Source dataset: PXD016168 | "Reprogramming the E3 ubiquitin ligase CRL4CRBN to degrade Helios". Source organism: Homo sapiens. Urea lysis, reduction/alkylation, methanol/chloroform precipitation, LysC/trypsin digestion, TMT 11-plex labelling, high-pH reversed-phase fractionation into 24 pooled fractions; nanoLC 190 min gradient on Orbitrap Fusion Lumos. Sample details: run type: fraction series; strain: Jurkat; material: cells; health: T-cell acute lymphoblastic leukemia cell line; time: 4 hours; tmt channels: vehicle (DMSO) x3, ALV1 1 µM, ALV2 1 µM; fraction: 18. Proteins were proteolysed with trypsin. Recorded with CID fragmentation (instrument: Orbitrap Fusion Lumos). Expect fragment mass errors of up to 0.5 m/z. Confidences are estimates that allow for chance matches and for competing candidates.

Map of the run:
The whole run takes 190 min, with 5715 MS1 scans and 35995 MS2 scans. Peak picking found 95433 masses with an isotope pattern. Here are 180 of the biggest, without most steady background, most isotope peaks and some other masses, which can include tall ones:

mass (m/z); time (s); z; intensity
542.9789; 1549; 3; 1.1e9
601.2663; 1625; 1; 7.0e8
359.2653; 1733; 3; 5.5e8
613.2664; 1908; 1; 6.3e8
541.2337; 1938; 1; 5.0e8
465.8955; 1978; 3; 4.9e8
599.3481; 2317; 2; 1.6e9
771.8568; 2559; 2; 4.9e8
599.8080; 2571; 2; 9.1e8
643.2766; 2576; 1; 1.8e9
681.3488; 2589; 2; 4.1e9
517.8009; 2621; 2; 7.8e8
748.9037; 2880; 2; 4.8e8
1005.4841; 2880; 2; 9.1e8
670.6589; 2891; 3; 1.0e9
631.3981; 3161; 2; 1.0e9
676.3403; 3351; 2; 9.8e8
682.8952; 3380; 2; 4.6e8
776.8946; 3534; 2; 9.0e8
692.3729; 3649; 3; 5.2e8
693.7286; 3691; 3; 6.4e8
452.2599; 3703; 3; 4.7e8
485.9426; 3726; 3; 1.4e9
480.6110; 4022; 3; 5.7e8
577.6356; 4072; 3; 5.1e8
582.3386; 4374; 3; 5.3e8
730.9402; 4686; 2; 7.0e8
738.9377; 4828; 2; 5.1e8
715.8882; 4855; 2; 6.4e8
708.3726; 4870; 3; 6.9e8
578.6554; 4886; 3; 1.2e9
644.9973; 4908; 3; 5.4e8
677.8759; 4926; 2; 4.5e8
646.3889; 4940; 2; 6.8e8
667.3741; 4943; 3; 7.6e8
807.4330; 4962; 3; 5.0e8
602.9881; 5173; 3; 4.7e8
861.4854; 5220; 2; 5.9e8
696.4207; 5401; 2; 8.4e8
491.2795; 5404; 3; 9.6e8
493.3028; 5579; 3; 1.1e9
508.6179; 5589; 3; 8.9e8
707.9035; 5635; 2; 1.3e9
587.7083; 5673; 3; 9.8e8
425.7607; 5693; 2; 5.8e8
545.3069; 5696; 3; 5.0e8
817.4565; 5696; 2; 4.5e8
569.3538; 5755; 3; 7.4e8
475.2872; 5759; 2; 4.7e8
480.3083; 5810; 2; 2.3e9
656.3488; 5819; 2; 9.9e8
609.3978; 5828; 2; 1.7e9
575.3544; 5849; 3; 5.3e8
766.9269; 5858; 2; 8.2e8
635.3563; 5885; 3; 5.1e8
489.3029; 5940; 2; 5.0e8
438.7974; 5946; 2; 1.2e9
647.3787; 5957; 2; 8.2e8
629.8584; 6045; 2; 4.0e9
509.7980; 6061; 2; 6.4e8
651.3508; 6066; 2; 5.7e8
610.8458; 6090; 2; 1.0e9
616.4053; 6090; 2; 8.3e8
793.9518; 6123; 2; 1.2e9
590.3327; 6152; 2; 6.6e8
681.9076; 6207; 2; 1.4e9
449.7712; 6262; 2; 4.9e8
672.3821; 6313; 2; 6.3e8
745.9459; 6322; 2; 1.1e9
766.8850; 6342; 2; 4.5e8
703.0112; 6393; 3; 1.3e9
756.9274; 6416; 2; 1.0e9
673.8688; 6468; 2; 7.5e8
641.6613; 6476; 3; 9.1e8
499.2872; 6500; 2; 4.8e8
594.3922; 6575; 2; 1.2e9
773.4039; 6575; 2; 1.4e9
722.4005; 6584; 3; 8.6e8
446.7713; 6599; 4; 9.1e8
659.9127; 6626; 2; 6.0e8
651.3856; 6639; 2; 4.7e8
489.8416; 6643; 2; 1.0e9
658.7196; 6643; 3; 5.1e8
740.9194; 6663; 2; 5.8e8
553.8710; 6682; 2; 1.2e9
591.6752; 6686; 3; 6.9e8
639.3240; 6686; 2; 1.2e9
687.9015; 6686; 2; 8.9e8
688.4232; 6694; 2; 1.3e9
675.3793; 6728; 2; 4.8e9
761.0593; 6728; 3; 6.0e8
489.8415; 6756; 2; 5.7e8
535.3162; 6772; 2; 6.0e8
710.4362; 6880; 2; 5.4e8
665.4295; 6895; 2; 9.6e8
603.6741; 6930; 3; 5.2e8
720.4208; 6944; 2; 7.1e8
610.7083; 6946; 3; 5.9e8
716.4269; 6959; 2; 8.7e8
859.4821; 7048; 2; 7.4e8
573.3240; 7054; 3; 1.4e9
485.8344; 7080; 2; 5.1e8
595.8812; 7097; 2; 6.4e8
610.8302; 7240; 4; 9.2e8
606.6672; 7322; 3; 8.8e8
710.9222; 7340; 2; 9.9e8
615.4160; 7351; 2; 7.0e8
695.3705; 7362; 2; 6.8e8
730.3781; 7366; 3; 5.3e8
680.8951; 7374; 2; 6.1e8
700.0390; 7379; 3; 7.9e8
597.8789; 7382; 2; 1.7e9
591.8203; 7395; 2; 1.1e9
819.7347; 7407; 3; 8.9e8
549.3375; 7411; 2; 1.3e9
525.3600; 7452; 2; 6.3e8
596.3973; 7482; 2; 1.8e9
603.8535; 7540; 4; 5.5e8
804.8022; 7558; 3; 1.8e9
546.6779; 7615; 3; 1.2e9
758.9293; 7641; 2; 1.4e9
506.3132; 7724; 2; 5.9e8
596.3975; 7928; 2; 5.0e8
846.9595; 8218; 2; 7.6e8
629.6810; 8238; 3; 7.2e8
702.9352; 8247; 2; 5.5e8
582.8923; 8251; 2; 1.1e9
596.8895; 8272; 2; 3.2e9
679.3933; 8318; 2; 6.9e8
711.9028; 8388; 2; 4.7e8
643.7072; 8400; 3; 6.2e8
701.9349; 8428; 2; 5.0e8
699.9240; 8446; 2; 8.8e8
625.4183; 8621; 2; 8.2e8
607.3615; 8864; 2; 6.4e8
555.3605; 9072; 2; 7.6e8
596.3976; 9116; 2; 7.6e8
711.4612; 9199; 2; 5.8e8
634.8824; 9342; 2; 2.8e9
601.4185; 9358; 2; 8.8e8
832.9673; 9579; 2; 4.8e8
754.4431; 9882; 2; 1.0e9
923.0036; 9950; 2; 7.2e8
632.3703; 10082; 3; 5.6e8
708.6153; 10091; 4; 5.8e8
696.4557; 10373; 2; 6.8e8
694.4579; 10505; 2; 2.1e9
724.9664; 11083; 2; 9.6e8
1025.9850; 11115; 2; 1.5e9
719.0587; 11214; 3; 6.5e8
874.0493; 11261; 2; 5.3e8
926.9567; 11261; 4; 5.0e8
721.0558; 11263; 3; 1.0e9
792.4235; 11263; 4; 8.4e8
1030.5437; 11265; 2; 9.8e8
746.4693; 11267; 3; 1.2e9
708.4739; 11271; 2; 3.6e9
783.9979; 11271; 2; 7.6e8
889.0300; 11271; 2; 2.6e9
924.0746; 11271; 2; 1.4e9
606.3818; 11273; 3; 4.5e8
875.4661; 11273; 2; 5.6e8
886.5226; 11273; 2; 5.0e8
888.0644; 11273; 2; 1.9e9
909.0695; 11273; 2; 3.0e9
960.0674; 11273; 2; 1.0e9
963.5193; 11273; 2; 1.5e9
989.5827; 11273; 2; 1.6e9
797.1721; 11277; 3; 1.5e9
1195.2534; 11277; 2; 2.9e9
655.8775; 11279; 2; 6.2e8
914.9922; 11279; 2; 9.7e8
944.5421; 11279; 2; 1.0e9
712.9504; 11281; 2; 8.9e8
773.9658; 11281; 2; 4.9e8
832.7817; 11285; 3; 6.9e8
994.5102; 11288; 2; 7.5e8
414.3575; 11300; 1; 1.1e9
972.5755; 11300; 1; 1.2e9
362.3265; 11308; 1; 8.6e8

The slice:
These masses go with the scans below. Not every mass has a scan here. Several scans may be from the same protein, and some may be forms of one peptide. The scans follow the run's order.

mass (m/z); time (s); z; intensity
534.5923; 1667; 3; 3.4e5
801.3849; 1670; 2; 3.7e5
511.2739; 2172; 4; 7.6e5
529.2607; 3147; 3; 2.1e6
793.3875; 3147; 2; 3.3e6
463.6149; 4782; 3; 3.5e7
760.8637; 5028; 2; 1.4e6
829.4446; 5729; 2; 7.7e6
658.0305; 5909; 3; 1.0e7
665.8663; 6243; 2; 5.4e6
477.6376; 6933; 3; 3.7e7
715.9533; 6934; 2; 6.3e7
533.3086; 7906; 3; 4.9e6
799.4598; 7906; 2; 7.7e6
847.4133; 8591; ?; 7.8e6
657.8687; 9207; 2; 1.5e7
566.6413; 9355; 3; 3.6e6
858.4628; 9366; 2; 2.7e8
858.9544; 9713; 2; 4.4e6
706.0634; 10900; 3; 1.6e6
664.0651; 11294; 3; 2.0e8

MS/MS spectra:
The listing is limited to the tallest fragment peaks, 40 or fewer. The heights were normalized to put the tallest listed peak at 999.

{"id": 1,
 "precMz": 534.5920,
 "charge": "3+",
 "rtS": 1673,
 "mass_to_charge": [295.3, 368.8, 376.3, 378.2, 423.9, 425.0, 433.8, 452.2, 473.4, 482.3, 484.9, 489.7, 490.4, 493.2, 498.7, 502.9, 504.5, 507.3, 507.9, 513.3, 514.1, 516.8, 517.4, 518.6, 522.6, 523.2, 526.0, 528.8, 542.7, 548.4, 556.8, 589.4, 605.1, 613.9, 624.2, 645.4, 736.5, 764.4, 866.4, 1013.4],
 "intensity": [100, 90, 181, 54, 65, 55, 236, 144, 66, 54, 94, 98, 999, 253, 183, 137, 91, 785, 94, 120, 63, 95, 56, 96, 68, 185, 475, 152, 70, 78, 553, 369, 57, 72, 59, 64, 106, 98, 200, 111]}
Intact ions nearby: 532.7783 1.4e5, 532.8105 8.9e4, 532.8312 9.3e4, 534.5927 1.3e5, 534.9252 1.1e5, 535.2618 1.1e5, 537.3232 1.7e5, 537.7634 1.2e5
Possible sequences:
1. TC(+57.02)NTM(+15.99)NQFVNK(+229.16) (secure, 99%)
Labelled peaks:
m/z 490.4: y2
m/z 507.3: b8^2
m/z 556.8: b9^2
m/z 589.4: y3
m/z 433.8: b7^2
m/z 866.4: b7
m/z 376.3: y1
m/z 528.8: precursor-H2O^3
m/z 1013.4: b8
m/z 736.5: y4
m/z 295.3: y3^2
m/z 489.7: y6^2
m/z 368.8: y4^2
m/z 473.4: y2-NH3
m/z 423.9: y5-H2O^2
m/z 624.2: b5

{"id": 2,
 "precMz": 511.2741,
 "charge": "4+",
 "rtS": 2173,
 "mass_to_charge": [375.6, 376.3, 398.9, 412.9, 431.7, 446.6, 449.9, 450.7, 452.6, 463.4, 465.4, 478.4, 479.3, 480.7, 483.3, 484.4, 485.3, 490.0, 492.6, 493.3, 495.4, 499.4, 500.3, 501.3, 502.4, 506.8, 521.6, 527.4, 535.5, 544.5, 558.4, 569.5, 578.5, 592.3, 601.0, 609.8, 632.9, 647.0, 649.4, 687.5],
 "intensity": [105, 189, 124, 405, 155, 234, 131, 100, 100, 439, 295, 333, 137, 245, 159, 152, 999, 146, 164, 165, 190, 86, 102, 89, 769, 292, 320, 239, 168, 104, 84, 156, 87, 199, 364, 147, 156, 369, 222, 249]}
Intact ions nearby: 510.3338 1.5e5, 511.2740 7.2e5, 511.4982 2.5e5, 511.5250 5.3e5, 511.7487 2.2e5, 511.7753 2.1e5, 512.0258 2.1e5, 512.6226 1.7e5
Possible sequences:
1. (+229.16)-SLQEHMSIHTGESK(+229.16) (secure, 99%)
Labelled peaks:
m/z 463.4: y2
m/z 412.9: b5^2
m/z 647.0: b9^2
m/z 478.4: b6^2
m/z 687.5: b4
m/z 649.4: y4
m/z 592.3: y3
m/z 376.3: y1
m/z 544.5: y8^2
m/z 578.5: b8^2
m/z 558.4: b3

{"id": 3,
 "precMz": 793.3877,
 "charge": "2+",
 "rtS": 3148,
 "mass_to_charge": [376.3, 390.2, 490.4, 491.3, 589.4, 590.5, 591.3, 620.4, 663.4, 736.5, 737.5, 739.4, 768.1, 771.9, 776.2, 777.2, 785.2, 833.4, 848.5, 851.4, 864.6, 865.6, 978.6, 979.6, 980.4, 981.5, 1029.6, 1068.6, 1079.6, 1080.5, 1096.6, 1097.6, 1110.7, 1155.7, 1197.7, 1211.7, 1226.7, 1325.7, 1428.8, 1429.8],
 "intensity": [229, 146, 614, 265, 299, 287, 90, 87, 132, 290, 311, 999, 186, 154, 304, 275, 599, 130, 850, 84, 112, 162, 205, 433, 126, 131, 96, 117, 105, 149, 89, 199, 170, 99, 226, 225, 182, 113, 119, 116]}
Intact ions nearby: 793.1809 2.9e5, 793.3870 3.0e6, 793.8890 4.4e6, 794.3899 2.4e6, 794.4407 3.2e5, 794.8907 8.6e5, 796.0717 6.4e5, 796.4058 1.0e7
Compared with scan 1, the neutral mass is about 15.99 Da lighter. Shared peaks include that scan's y2, y3 and y4.
Possible sequences:
1. TC(+57.02)NTMNQFVNK(+229.16) (secure, 99%)
Labelled peaks:
m/z 490.4: y2
m/z 589.4: y3
m/z 736.5: y4
m/z 491.3: y2 M+1
m/z 376.3: b3 or y1
m/z 978.6: y6
m/z 833.4: b7-NH3
m/z 980.4: b8-NH3
m/z 864.6: y5
m/z 1096.6: b9

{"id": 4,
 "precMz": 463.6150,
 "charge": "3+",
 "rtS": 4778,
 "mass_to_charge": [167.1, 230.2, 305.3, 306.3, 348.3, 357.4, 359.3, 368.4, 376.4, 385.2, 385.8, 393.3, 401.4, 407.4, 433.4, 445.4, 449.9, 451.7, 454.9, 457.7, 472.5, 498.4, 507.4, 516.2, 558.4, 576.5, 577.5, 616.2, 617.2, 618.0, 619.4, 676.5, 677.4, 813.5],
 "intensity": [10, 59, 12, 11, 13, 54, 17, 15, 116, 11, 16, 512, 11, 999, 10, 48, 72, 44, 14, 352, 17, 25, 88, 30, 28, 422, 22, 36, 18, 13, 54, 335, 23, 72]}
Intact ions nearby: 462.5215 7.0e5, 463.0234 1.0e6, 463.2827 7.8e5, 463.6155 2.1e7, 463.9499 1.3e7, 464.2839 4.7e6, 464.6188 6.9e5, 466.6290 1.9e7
Possible sequences:
1. (+229.16)-ELFGHLSK(+229.16) (secure, 99%)
Labelled peaks:
m/z 407.4: b5^2
m/z 576.5: y3
m/z 457.7: precursor-H2O^3
m/z 676.5: b4
m/z 376.4: y1
m/z 507.4: b7^2
m/z 813.5: b5
m/z 357.4: y4^2
m/z 619.4: b3
m/z 445.4: y2-H2O
m/z 516.2: y7^2
m/z 558.4: y3-H2O
m/z 498.4: b7-H2O^2
m/z 677.4: b4 M+1
m/z 577.5: y3 M+1

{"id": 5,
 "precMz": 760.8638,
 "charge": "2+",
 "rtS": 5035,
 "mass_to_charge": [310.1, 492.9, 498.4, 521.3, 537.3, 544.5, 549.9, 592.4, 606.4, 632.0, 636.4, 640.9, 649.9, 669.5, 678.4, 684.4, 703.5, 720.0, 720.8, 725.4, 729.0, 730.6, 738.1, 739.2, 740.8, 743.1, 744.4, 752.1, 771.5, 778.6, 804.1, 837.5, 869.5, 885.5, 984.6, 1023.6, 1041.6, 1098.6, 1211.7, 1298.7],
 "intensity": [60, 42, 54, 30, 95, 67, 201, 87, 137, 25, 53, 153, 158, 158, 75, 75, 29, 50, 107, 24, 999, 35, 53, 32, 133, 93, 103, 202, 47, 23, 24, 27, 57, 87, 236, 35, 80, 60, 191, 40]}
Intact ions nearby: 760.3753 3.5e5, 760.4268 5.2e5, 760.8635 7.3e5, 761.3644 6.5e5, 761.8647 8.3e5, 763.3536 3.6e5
Possible sequences:
1. (+229.16)-MHWSNVGGLSGM(+15.99) (secure, 99%)
Labelled peaks:
m/z 984.6: b6
m/z 752.1: precursor-H2O^2
m/z 549.9: b8^2
m/z 1211.7: b9
m/z 669.5: b11-H2O^2
m/z 649.9: b10^2
m/z 640.9: b10-H2O^2
m/z 606.4: b9^2
m/z 537.3: y6
m/z 885.5: b5
m/z 1041.6: b7
m/z 678.4: b11^2
m/z 684.4: b3
m/z 1098.6: b8
m/z 310.1: y3
m/z 498.4: b2
m/z 636.4: y7
m/z 771.5: b4
m/z 492.9: b6^2
m/z 1298.7: b10
m/z 521.3: b7^2
m/z 837.5: y9

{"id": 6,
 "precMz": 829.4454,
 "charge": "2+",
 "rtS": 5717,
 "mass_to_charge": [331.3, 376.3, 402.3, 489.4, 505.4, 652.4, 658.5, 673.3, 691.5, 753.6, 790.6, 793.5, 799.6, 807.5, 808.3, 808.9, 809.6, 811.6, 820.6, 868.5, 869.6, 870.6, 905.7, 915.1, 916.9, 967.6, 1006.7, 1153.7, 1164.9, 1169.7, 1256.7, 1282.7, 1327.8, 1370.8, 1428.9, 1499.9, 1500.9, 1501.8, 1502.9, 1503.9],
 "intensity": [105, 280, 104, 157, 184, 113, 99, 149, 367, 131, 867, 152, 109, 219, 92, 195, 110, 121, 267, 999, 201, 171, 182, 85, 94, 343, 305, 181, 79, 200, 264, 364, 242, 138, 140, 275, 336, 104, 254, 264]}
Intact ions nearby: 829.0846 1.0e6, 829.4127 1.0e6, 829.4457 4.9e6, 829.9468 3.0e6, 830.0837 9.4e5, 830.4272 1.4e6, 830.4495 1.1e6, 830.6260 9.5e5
Possible sequences:
1. (+229.16)-TASYTDVWEK(+229.16) (secure, 99%)
Labelled peaks:
m/z 868.5: b6
m/z 790.6: y4
m/z 691.5: y3
m/z 1282.7: b9
m/z 967.6: b7
m/z 1006.7: y6
m/z 376.3: y1
m/z 820.6: precursor-H2O^2
m/z 1256.7: y8
m/z 1327.8: y9
m/z 869.6: b6 M+1
m/z 1169.7: y7
m/z 505.4: y2
m/z 905.7: y5
m/z 1153.7: b8
m/z 489.4: b3
m/z 753.6: b5
m/z 652.4: b4
m/z 331.3: b1
m/z 402.3: b2

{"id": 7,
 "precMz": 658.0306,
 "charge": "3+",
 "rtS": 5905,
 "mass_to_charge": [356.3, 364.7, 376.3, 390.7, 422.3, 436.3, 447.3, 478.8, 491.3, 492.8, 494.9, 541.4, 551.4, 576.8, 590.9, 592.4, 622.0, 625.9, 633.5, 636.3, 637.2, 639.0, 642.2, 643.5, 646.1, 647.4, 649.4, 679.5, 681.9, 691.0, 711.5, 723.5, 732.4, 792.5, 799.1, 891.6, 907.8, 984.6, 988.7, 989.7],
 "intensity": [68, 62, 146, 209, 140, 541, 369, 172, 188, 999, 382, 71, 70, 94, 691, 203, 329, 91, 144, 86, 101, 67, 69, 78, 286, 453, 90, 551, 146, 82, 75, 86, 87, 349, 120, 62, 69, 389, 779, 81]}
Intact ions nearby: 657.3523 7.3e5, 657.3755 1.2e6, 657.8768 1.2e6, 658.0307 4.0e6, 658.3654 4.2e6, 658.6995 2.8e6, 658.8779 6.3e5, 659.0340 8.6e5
Possible sequences:
1. (+229.16)-ALC(+57.02)HC(+57.02)LPVLSTDK(+229.16) (secure, 99%)
Labelled peaks:
m/z 492.8: b6^2
m/z 988.7: y7
m/z 590.9: b8^2
m/z 679.5: y4
m/z 436.3: b5^2
m/z 647.4: b9^2
m/z 984.6: b6
m/z 494.9: y7^2
m/z 792.5: y5
m/z 592.4: y3
m/z 491.3: y2
m/z 376.3: y1
m/z 681.9: b10-H2O^2
m/z 799.1: b12^2
m/z 732.4: b11-H2O^2
m/z 691.0: b10^2 or y10-H2O^2
m/z 989.7: y7 M+1
m/z 711.5: b4
m/z 541.4: b7^2
m/z 551.4: y8^2
m/z 356.3: b4^2
m/z 891.6: y6

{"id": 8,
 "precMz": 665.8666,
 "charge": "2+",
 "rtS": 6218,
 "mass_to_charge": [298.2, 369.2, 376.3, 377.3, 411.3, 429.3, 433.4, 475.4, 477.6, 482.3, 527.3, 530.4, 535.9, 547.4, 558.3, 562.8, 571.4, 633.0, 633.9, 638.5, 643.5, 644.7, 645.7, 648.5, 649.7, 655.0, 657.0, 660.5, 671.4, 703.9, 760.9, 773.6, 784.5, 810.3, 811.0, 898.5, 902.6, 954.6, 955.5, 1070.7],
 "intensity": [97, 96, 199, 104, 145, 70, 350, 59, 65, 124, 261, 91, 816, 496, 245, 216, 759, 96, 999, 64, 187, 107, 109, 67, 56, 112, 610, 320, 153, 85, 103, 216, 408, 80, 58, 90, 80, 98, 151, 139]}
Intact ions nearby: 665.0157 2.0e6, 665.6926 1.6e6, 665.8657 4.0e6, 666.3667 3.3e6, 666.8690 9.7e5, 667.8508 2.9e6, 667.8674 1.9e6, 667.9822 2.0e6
Possible sequences:
1. (+42.01)-M(+15.99)APAEILNGK(+229.16) (secure, 99%)
Labelled peaks:
m/z 535.9: y8^2
m/z 571.4: y9^2
m/z 657.0: precursor-H2O^2
m/z 547.4: y3
m/z 784.5: b7
m/z 433.4: y2
m/z 660.5: y4
m/z 558.3: b5
m/z 773.6: y5
m/z 376.3: y1
m/z 643.5: y4-NH3
m/z 671.4: b6
m/z 955.5: b9
m/z 411.3: b4-H2O
m/z 1070.7: y8
m/z 530.4: y3-NH3
m/z 898.5: b8
m/z 902.6: y6
m/z 429.3: b4

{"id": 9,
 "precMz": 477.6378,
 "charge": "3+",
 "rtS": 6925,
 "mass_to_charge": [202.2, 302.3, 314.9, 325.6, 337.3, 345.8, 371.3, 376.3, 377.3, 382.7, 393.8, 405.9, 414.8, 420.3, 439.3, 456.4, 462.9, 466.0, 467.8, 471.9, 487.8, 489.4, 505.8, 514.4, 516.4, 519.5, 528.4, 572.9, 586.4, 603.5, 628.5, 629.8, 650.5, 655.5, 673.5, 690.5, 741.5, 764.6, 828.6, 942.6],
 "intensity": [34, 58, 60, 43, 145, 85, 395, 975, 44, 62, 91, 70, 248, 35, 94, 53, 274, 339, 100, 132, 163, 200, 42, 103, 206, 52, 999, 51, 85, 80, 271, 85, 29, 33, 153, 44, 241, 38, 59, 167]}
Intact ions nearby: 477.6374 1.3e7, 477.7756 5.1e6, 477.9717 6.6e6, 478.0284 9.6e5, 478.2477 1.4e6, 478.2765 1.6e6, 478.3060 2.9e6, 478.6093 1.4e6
Possible sequences:
1. (+229.16)-VEVALSNIK(+229.16) (secure, 99%)
Labelled peaks:
m/z 528.4: b8^2
m/z 376.3: y1
m/z 371.3: b5^2
m/z 462.9: b7-H2O^2
m/z 628.5: b4
m/z 414.8: b6^2
m/z 741.5: b5
m/z 489.4: y2
m/z 942.6: b7
m/z 673.5: y4-NH3
m/z 586.4: y3-NH3
m/z 345.8: y4^2
m/z 603.5: y3
m/z 405.9: b6-H2O^2
m/z 314.9: b4^2
m/z 828.6: b6
m/z 302.3: y3^2
m/z 519.5: b8-H2O^2
m/z 377.3: y1 M+1
m/z 690.5: y4

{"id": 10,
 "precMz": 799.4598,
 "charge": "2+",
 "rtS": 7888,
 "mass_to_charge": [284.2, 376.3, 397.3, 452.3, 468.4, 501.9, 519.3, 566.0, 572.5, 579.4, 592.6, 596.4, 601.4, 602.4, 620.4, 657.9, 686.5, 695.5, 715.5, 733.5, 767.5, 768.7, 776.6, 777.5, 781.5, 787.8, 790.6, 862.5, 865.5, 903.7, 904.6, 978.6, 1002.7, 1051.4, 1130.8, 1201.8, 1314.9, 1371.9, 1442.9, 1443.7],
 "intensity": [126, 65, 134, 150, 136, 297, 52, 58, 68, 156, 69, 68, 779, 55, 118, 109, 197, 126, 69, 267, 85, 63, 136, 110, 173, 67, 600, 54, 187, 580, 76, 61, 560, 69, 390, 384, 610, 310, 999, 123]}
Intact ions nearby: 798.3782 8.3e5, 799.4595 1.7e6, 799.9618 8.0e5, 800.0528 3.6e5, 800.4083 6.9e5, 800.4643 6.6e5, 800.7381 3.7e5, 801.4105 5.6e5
Possible sequences:
1. (+229.16)-STTTIGLVQALGAH (secure, 99%)
Labelled peaks:
m/z 1442.9: b13
m/z 1314.9: b11
m/z 903.7: b7
m/z 1002.7: b8
m/z 1130.8: b9
m/z 1201.8: b10
m/z 1371.9: b12
m/z 733.5: b5
m/z 865.5: y9
m/z 579.4: y6-NH3
m/z 468.4: y5
m/z 397.3: y4
m/z 695.5: y7
m/z 284.2: y3
m/z 620.4: b4
m/z 904.6: b7 M+1
m/z 715.5: b5-H2O
m/z 592.6: a4
m/z 596.4: y6
m/z 978.6: y10
m/z 519.3: b3

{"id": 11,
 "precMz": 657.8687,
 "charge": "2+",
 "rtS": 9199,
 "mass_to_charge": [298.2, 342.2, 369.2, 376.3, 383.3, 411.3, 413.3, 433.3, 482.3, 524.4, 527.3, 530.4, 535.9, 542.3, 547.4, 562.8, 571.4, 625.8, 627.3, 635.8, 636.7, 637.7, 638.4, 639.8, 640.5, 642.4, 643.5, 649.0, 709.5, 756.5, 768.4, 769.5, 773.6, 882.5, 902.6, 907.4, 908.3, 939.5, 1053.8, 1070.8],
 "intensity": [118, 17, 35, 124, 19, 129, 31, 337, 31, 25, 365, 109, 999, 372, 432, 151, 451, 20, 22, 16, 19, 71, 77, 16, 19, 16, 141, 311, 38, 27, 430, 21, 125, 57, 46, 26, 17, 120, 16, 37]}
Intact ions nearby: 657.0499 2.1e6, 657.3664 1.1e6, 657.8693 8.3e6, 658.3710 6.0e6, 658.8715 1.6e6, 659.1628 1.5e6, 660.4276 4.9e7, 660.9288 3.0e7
Relative to scan 8, the neutral mass is about 16.00 Da lighter. Recurring here: that scan's y1, y2, y3, y5, y6, y8, y8^2 and y9^2. Moved by the same mass: that scan's b4 to 413.3, b5 to 542.3, b7 to 768.4, b8 to 882.5, b9 to 939.5.
Possible sequences:
1. (+42.01)-MAPAEILNGK(+229.16) (secure, 99%)
Labelled peaks:
m/z 535.9: y8^2
m/z 571.4: y9^2
m/z 547.4: y3
m/z 768.4: b7
m/z 542.3: b5
m/z 433.3: y2
m/z 649.0: precursor-H2O^2
m/z 643.5: y4-NH3
m/z 773.6: y5
m/z 376.3: y1
m/z 939.5: b9
m/z 530.4: y3-NH3
m/z 638.4: b6-NH3
m/z 882.5: b8
m/z 902.6: y6
m/z 1070.8: y8
m/z 413.3: b4
m/z 756.5: y5-NH3
m/z 524.4: b5-H2O
m/z 627.3: a6
m/z 769.5: b7 M+1
m/z 342.2: b3
m/z 642.4: y4-H2O

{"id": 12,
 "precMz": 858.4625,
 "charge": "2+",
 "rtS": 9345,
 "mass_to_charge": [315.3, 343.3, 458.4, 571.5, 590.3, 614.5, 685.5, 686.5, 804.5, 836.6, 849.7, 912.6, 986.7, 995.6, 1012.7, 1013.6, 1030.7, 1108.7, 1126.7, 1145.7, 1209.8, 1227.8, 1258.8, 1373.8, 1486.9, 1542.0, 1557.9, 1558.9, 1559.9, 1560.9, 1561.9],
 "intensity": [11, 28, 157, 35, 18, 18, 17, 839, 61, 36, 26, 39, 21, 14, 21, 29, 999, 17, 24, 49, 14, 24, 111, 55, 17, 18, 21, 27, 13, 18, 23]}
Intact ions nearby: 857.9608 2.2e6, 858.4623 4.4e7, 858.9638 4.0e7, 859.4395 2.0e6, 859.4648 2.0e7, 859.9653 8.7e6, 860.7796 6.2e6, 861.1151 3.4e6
Possible sequences:
1. (+229.16)-LDIDPETITWQR (secure, 99%)
Labelled peaks:
m/z 1030.7: y8
m/z 686.5: b4
m/z 458.4: b2
m/z 1258.8: y10
m/z 804.5: y6
m/z 1373.8: y11
m/z 1145.7: y9
m/z 912.6: b6
m/z 571.5: b3
m/z 343.3: b1
m/z 849.7: precursor-H2O^2
m/z 1227.8: b9
m/z 1126.7: b8
m/z 1012.7: y8-H2O
m/z 590.3: y4
m/z 1542.0: b11
m/z 685.5: y5-H2O
m/z 1108.7: b8-H2O
m/z 1209.8: b9-H2O
m/z 995.6: b7-H2O

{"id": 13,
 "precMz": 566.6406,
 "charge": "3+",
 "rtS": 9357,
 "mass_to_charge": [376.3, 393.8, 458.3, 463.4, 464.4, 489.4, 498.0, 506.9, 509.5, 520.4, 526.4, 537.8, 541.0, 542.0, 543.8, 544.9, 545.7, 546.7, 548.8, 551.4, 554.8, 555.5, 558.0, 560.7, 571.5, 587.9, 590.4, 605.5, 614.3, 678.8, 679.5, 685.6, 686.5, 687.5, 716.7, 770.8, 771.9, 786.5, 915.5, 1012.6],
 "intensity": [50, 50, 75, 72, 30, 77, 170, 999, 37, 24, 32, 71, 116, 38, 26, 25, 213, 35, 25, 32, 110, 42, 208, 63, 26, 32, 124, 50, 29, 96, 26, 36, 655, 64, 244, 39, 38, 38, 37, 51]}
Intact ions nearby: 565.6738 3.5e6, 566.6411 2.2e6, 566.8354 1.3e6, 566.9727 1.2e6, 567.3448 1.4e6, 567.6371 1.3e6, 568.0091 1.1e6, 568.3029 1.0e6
Relative to scan 12, the neutral mass is about 18.01 Da lighter. Shared peaks include scan 12's b3, b4 and y4. Shifted by that mass: scan 12's y6 to 786.5, y8 to 1012.6.
Possible sequences:
1. (+229.16)-LDIDPET(-18.01)ITWQR (favoured, 80%)
2. (+229.16)-LDIDPE(-18.01)TITWQR (outside chance, 5%)
The doubt is over which residue is modified.
Labelled peaks, assuming the first:
m/z 506.9: y8^2
m/z 686.5: b4
m/z 498.0: y8-H2O^2
m/z 590.4: y4
m/z 554.8: b8^2
m/z 678.8: y11^2
m/z 489.4: y3
m/z 687.5: b4 M+1
m/z 1012.6: y8
m/z 393.8: y6^2
m/z 605.5: b9^2
m/z 786.5: y6
m/z 915.5: y7
m/z 571.5: b3

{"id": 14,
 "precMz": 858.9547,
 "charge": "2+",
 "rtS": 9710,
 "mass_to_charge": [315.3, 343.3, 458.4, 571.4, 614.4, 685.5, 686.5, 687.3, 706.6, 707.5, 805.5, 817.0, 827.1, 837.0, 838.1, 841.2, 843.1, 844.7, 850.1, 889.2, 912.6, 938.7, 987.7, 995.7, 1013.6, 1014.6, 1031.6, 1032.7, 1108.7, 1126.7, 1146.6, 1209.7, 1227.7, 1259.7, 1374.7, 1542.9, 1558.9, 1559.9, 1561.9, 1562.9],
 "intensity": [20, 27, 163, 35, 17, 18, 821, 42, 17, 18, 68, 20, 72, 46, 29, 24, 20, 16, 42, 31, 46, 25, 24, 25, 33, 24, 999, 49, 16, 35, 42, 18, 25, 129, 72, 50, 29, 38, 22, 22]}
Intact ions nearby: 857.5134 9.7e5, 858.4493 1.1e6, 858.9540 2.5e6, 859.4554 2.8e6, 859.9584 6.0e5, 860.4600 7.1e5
Against scan 12, this peptide measures about 0.98 Da heavier. The peaks in common include scan 12's b1, b2, b3, b4, b6, b8 and b9.
Possible sequences:
1. (+229.16)-LDIDPETITWQ(+0.98)R (secure, 98%)
Labelled peaks:
m/z 1031.6: y8
m/z 686.5: b4
m/z 458.4: b2
m/z 1259.7: y10
m/z 1374.7: y11
m/z 805.5: y6
m/z 1542.9: b11
m/z 1032.7: y8 M+1
m/z 912.6: b6
m/z 850.1: precursor-H2O^2
m/z 1146.6: y9
m/z 1126.7: b8
m/z 571.4: b3
m/z 343.3: b1
m/z 1227.7: b9
m/z 995.7: b7-H2O
m/z 315.3: a1
m/z 1209.7: b9-H2O
m/z 1108.7: b8-H2O

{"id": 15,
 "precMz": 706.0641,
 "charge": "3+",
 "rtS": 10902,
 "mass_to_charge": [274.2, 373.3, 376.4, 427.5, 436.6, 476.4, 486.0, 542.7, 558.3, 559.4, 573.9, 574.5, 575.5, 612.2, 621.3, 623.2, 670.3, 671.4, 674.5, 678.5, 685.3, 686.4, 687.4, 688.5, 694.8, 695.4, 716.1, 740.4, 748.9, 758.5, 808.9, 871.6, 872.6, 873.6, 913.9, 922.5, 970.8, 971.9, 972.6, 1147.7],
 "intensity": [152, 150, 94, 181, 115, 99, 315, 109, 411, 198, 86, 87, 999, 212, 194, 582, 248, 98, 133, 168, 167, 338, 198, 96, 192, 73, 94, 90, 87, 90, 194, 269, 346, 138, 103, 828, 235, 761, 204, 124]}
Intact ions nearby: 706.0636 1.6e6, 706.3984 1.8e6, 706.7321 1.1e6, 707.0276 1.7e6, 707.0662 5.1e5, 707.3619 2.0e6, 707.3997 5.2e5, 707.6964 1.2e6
Possible sequences:
1. (+229.16)-NLLTSLVNC(+57.02)SVQGQVVR (secure, 99%)
Labelled peaks:
m/z 971.9: b16^2
m/z 623.2: b9^2 or y11^2
m/z 558.3: y5
m/z 872.6: b14^2 or y8
m/z 686.4: y6
m/z 486.0: b7^2
m/z 871.6: b6
m/z 970.8: b7
m/z 687.4: y6 M+1
m/z 559.4: y5 M+1
m/z 808.9: b13^2
m/z 274.2: y2
m/z 373.3: y3
m/z 716.1: b11^2
m/z 758.5: b5
m/z 740.4: b5-H2O
m/z 573.9: y10^2

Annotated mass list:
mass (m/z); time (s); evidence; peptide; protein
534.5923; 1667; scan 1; TC(+57.02)NTM(+15.99)NQFVNK(+229.16); COPS6
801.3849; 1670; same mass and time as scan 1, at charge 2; TC(+57.02)NTM(+15.99)NQFVNK(+229.16); COPS6
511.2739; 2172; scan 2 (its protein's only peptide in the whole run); (+229.16)-SLQEHMSIHTGESK(+229.16); ZBTB11 (rests on one peptide)
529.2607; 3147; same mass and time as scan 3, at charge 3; TC(+57.02)NTMNQFVNK(+229.16); COPS6
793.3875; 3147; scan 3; TC(+57.02)NTMNQFVNK(+229.16); COPS6
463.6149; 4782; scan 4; (+229.16)-ELFGHLSK(+229.16); CHUK
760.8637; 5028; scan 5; (+229.16)-MHWSNVGGLSGM(+15.99); ELAC2
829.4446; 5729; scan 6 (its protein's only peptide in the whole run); (+229.16)-TASYTDVWEK(+229.16); GLT8D1 (rests on one peptide)
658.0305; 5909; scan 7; (+229.16)-ALC(+57.02)HC(+57.02)LPVLSTDK(+229.16); COPS6
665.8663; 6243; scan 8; (+42.01)-M(+15.99)APAEILNGK(+229.16); MTHFD1
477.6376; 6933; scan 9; (+229.16)-VEVALSNIK(+229.16); CHUK
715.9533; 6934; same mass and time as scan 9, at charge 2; (+229.16)-VEVALSNIK(+229.16); CHUK
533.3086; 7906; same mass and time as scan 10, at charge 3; (+229.16)-STTTIGLVQALGAH; MTHFD1
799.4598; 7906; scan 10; (+229.16)-STTTIGLVQALGAH; MTHFD1
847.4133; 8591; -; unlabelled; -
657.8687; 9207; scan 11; (+42.01)-MAPAEILNGK(+229.16); MTHFD1
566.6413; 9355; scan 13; (+229.16)-LDIDPET(-18.01)ITWQR (site uncertain); MTHFD1
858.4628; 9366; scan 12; (+229.16)-LDIDPETITWQR; MTHFD1
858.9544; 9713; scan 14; (+229.16)-LDIDPETITWQ(+0.98)R; MTHFD1
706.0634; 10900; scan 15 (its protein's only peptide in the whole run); (+229.16)-NLLTSLVNC(+57.02)SVQGQVVR; ZBTB40 (rests on one peptide)
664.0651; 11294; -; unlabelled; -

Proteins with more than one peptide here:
- Scans 1, 3 and 7: 2 peptides of COP9 signalosome complex subunit 6 (COPS6, Q7L5N1). These scans cover residues 262-274 and 298-308 of its 327 residues.
- Scans 4 and 9: 2 peptides of Inhibitor of nuclear factor kappa-B kinase subunit alpha (CHUK, O15111). These scans cover residues 603-610 and 625-633 of its 745 residues.
- Scans 8, 10, 11, 12, 13 and 14: 3 peptides of C-1-tetrahydrofolate synthase, cytoplasmic (MTHFD1, P11586). These scans cover residues 1-10, 387-400 and 521-532 of its 935 residues.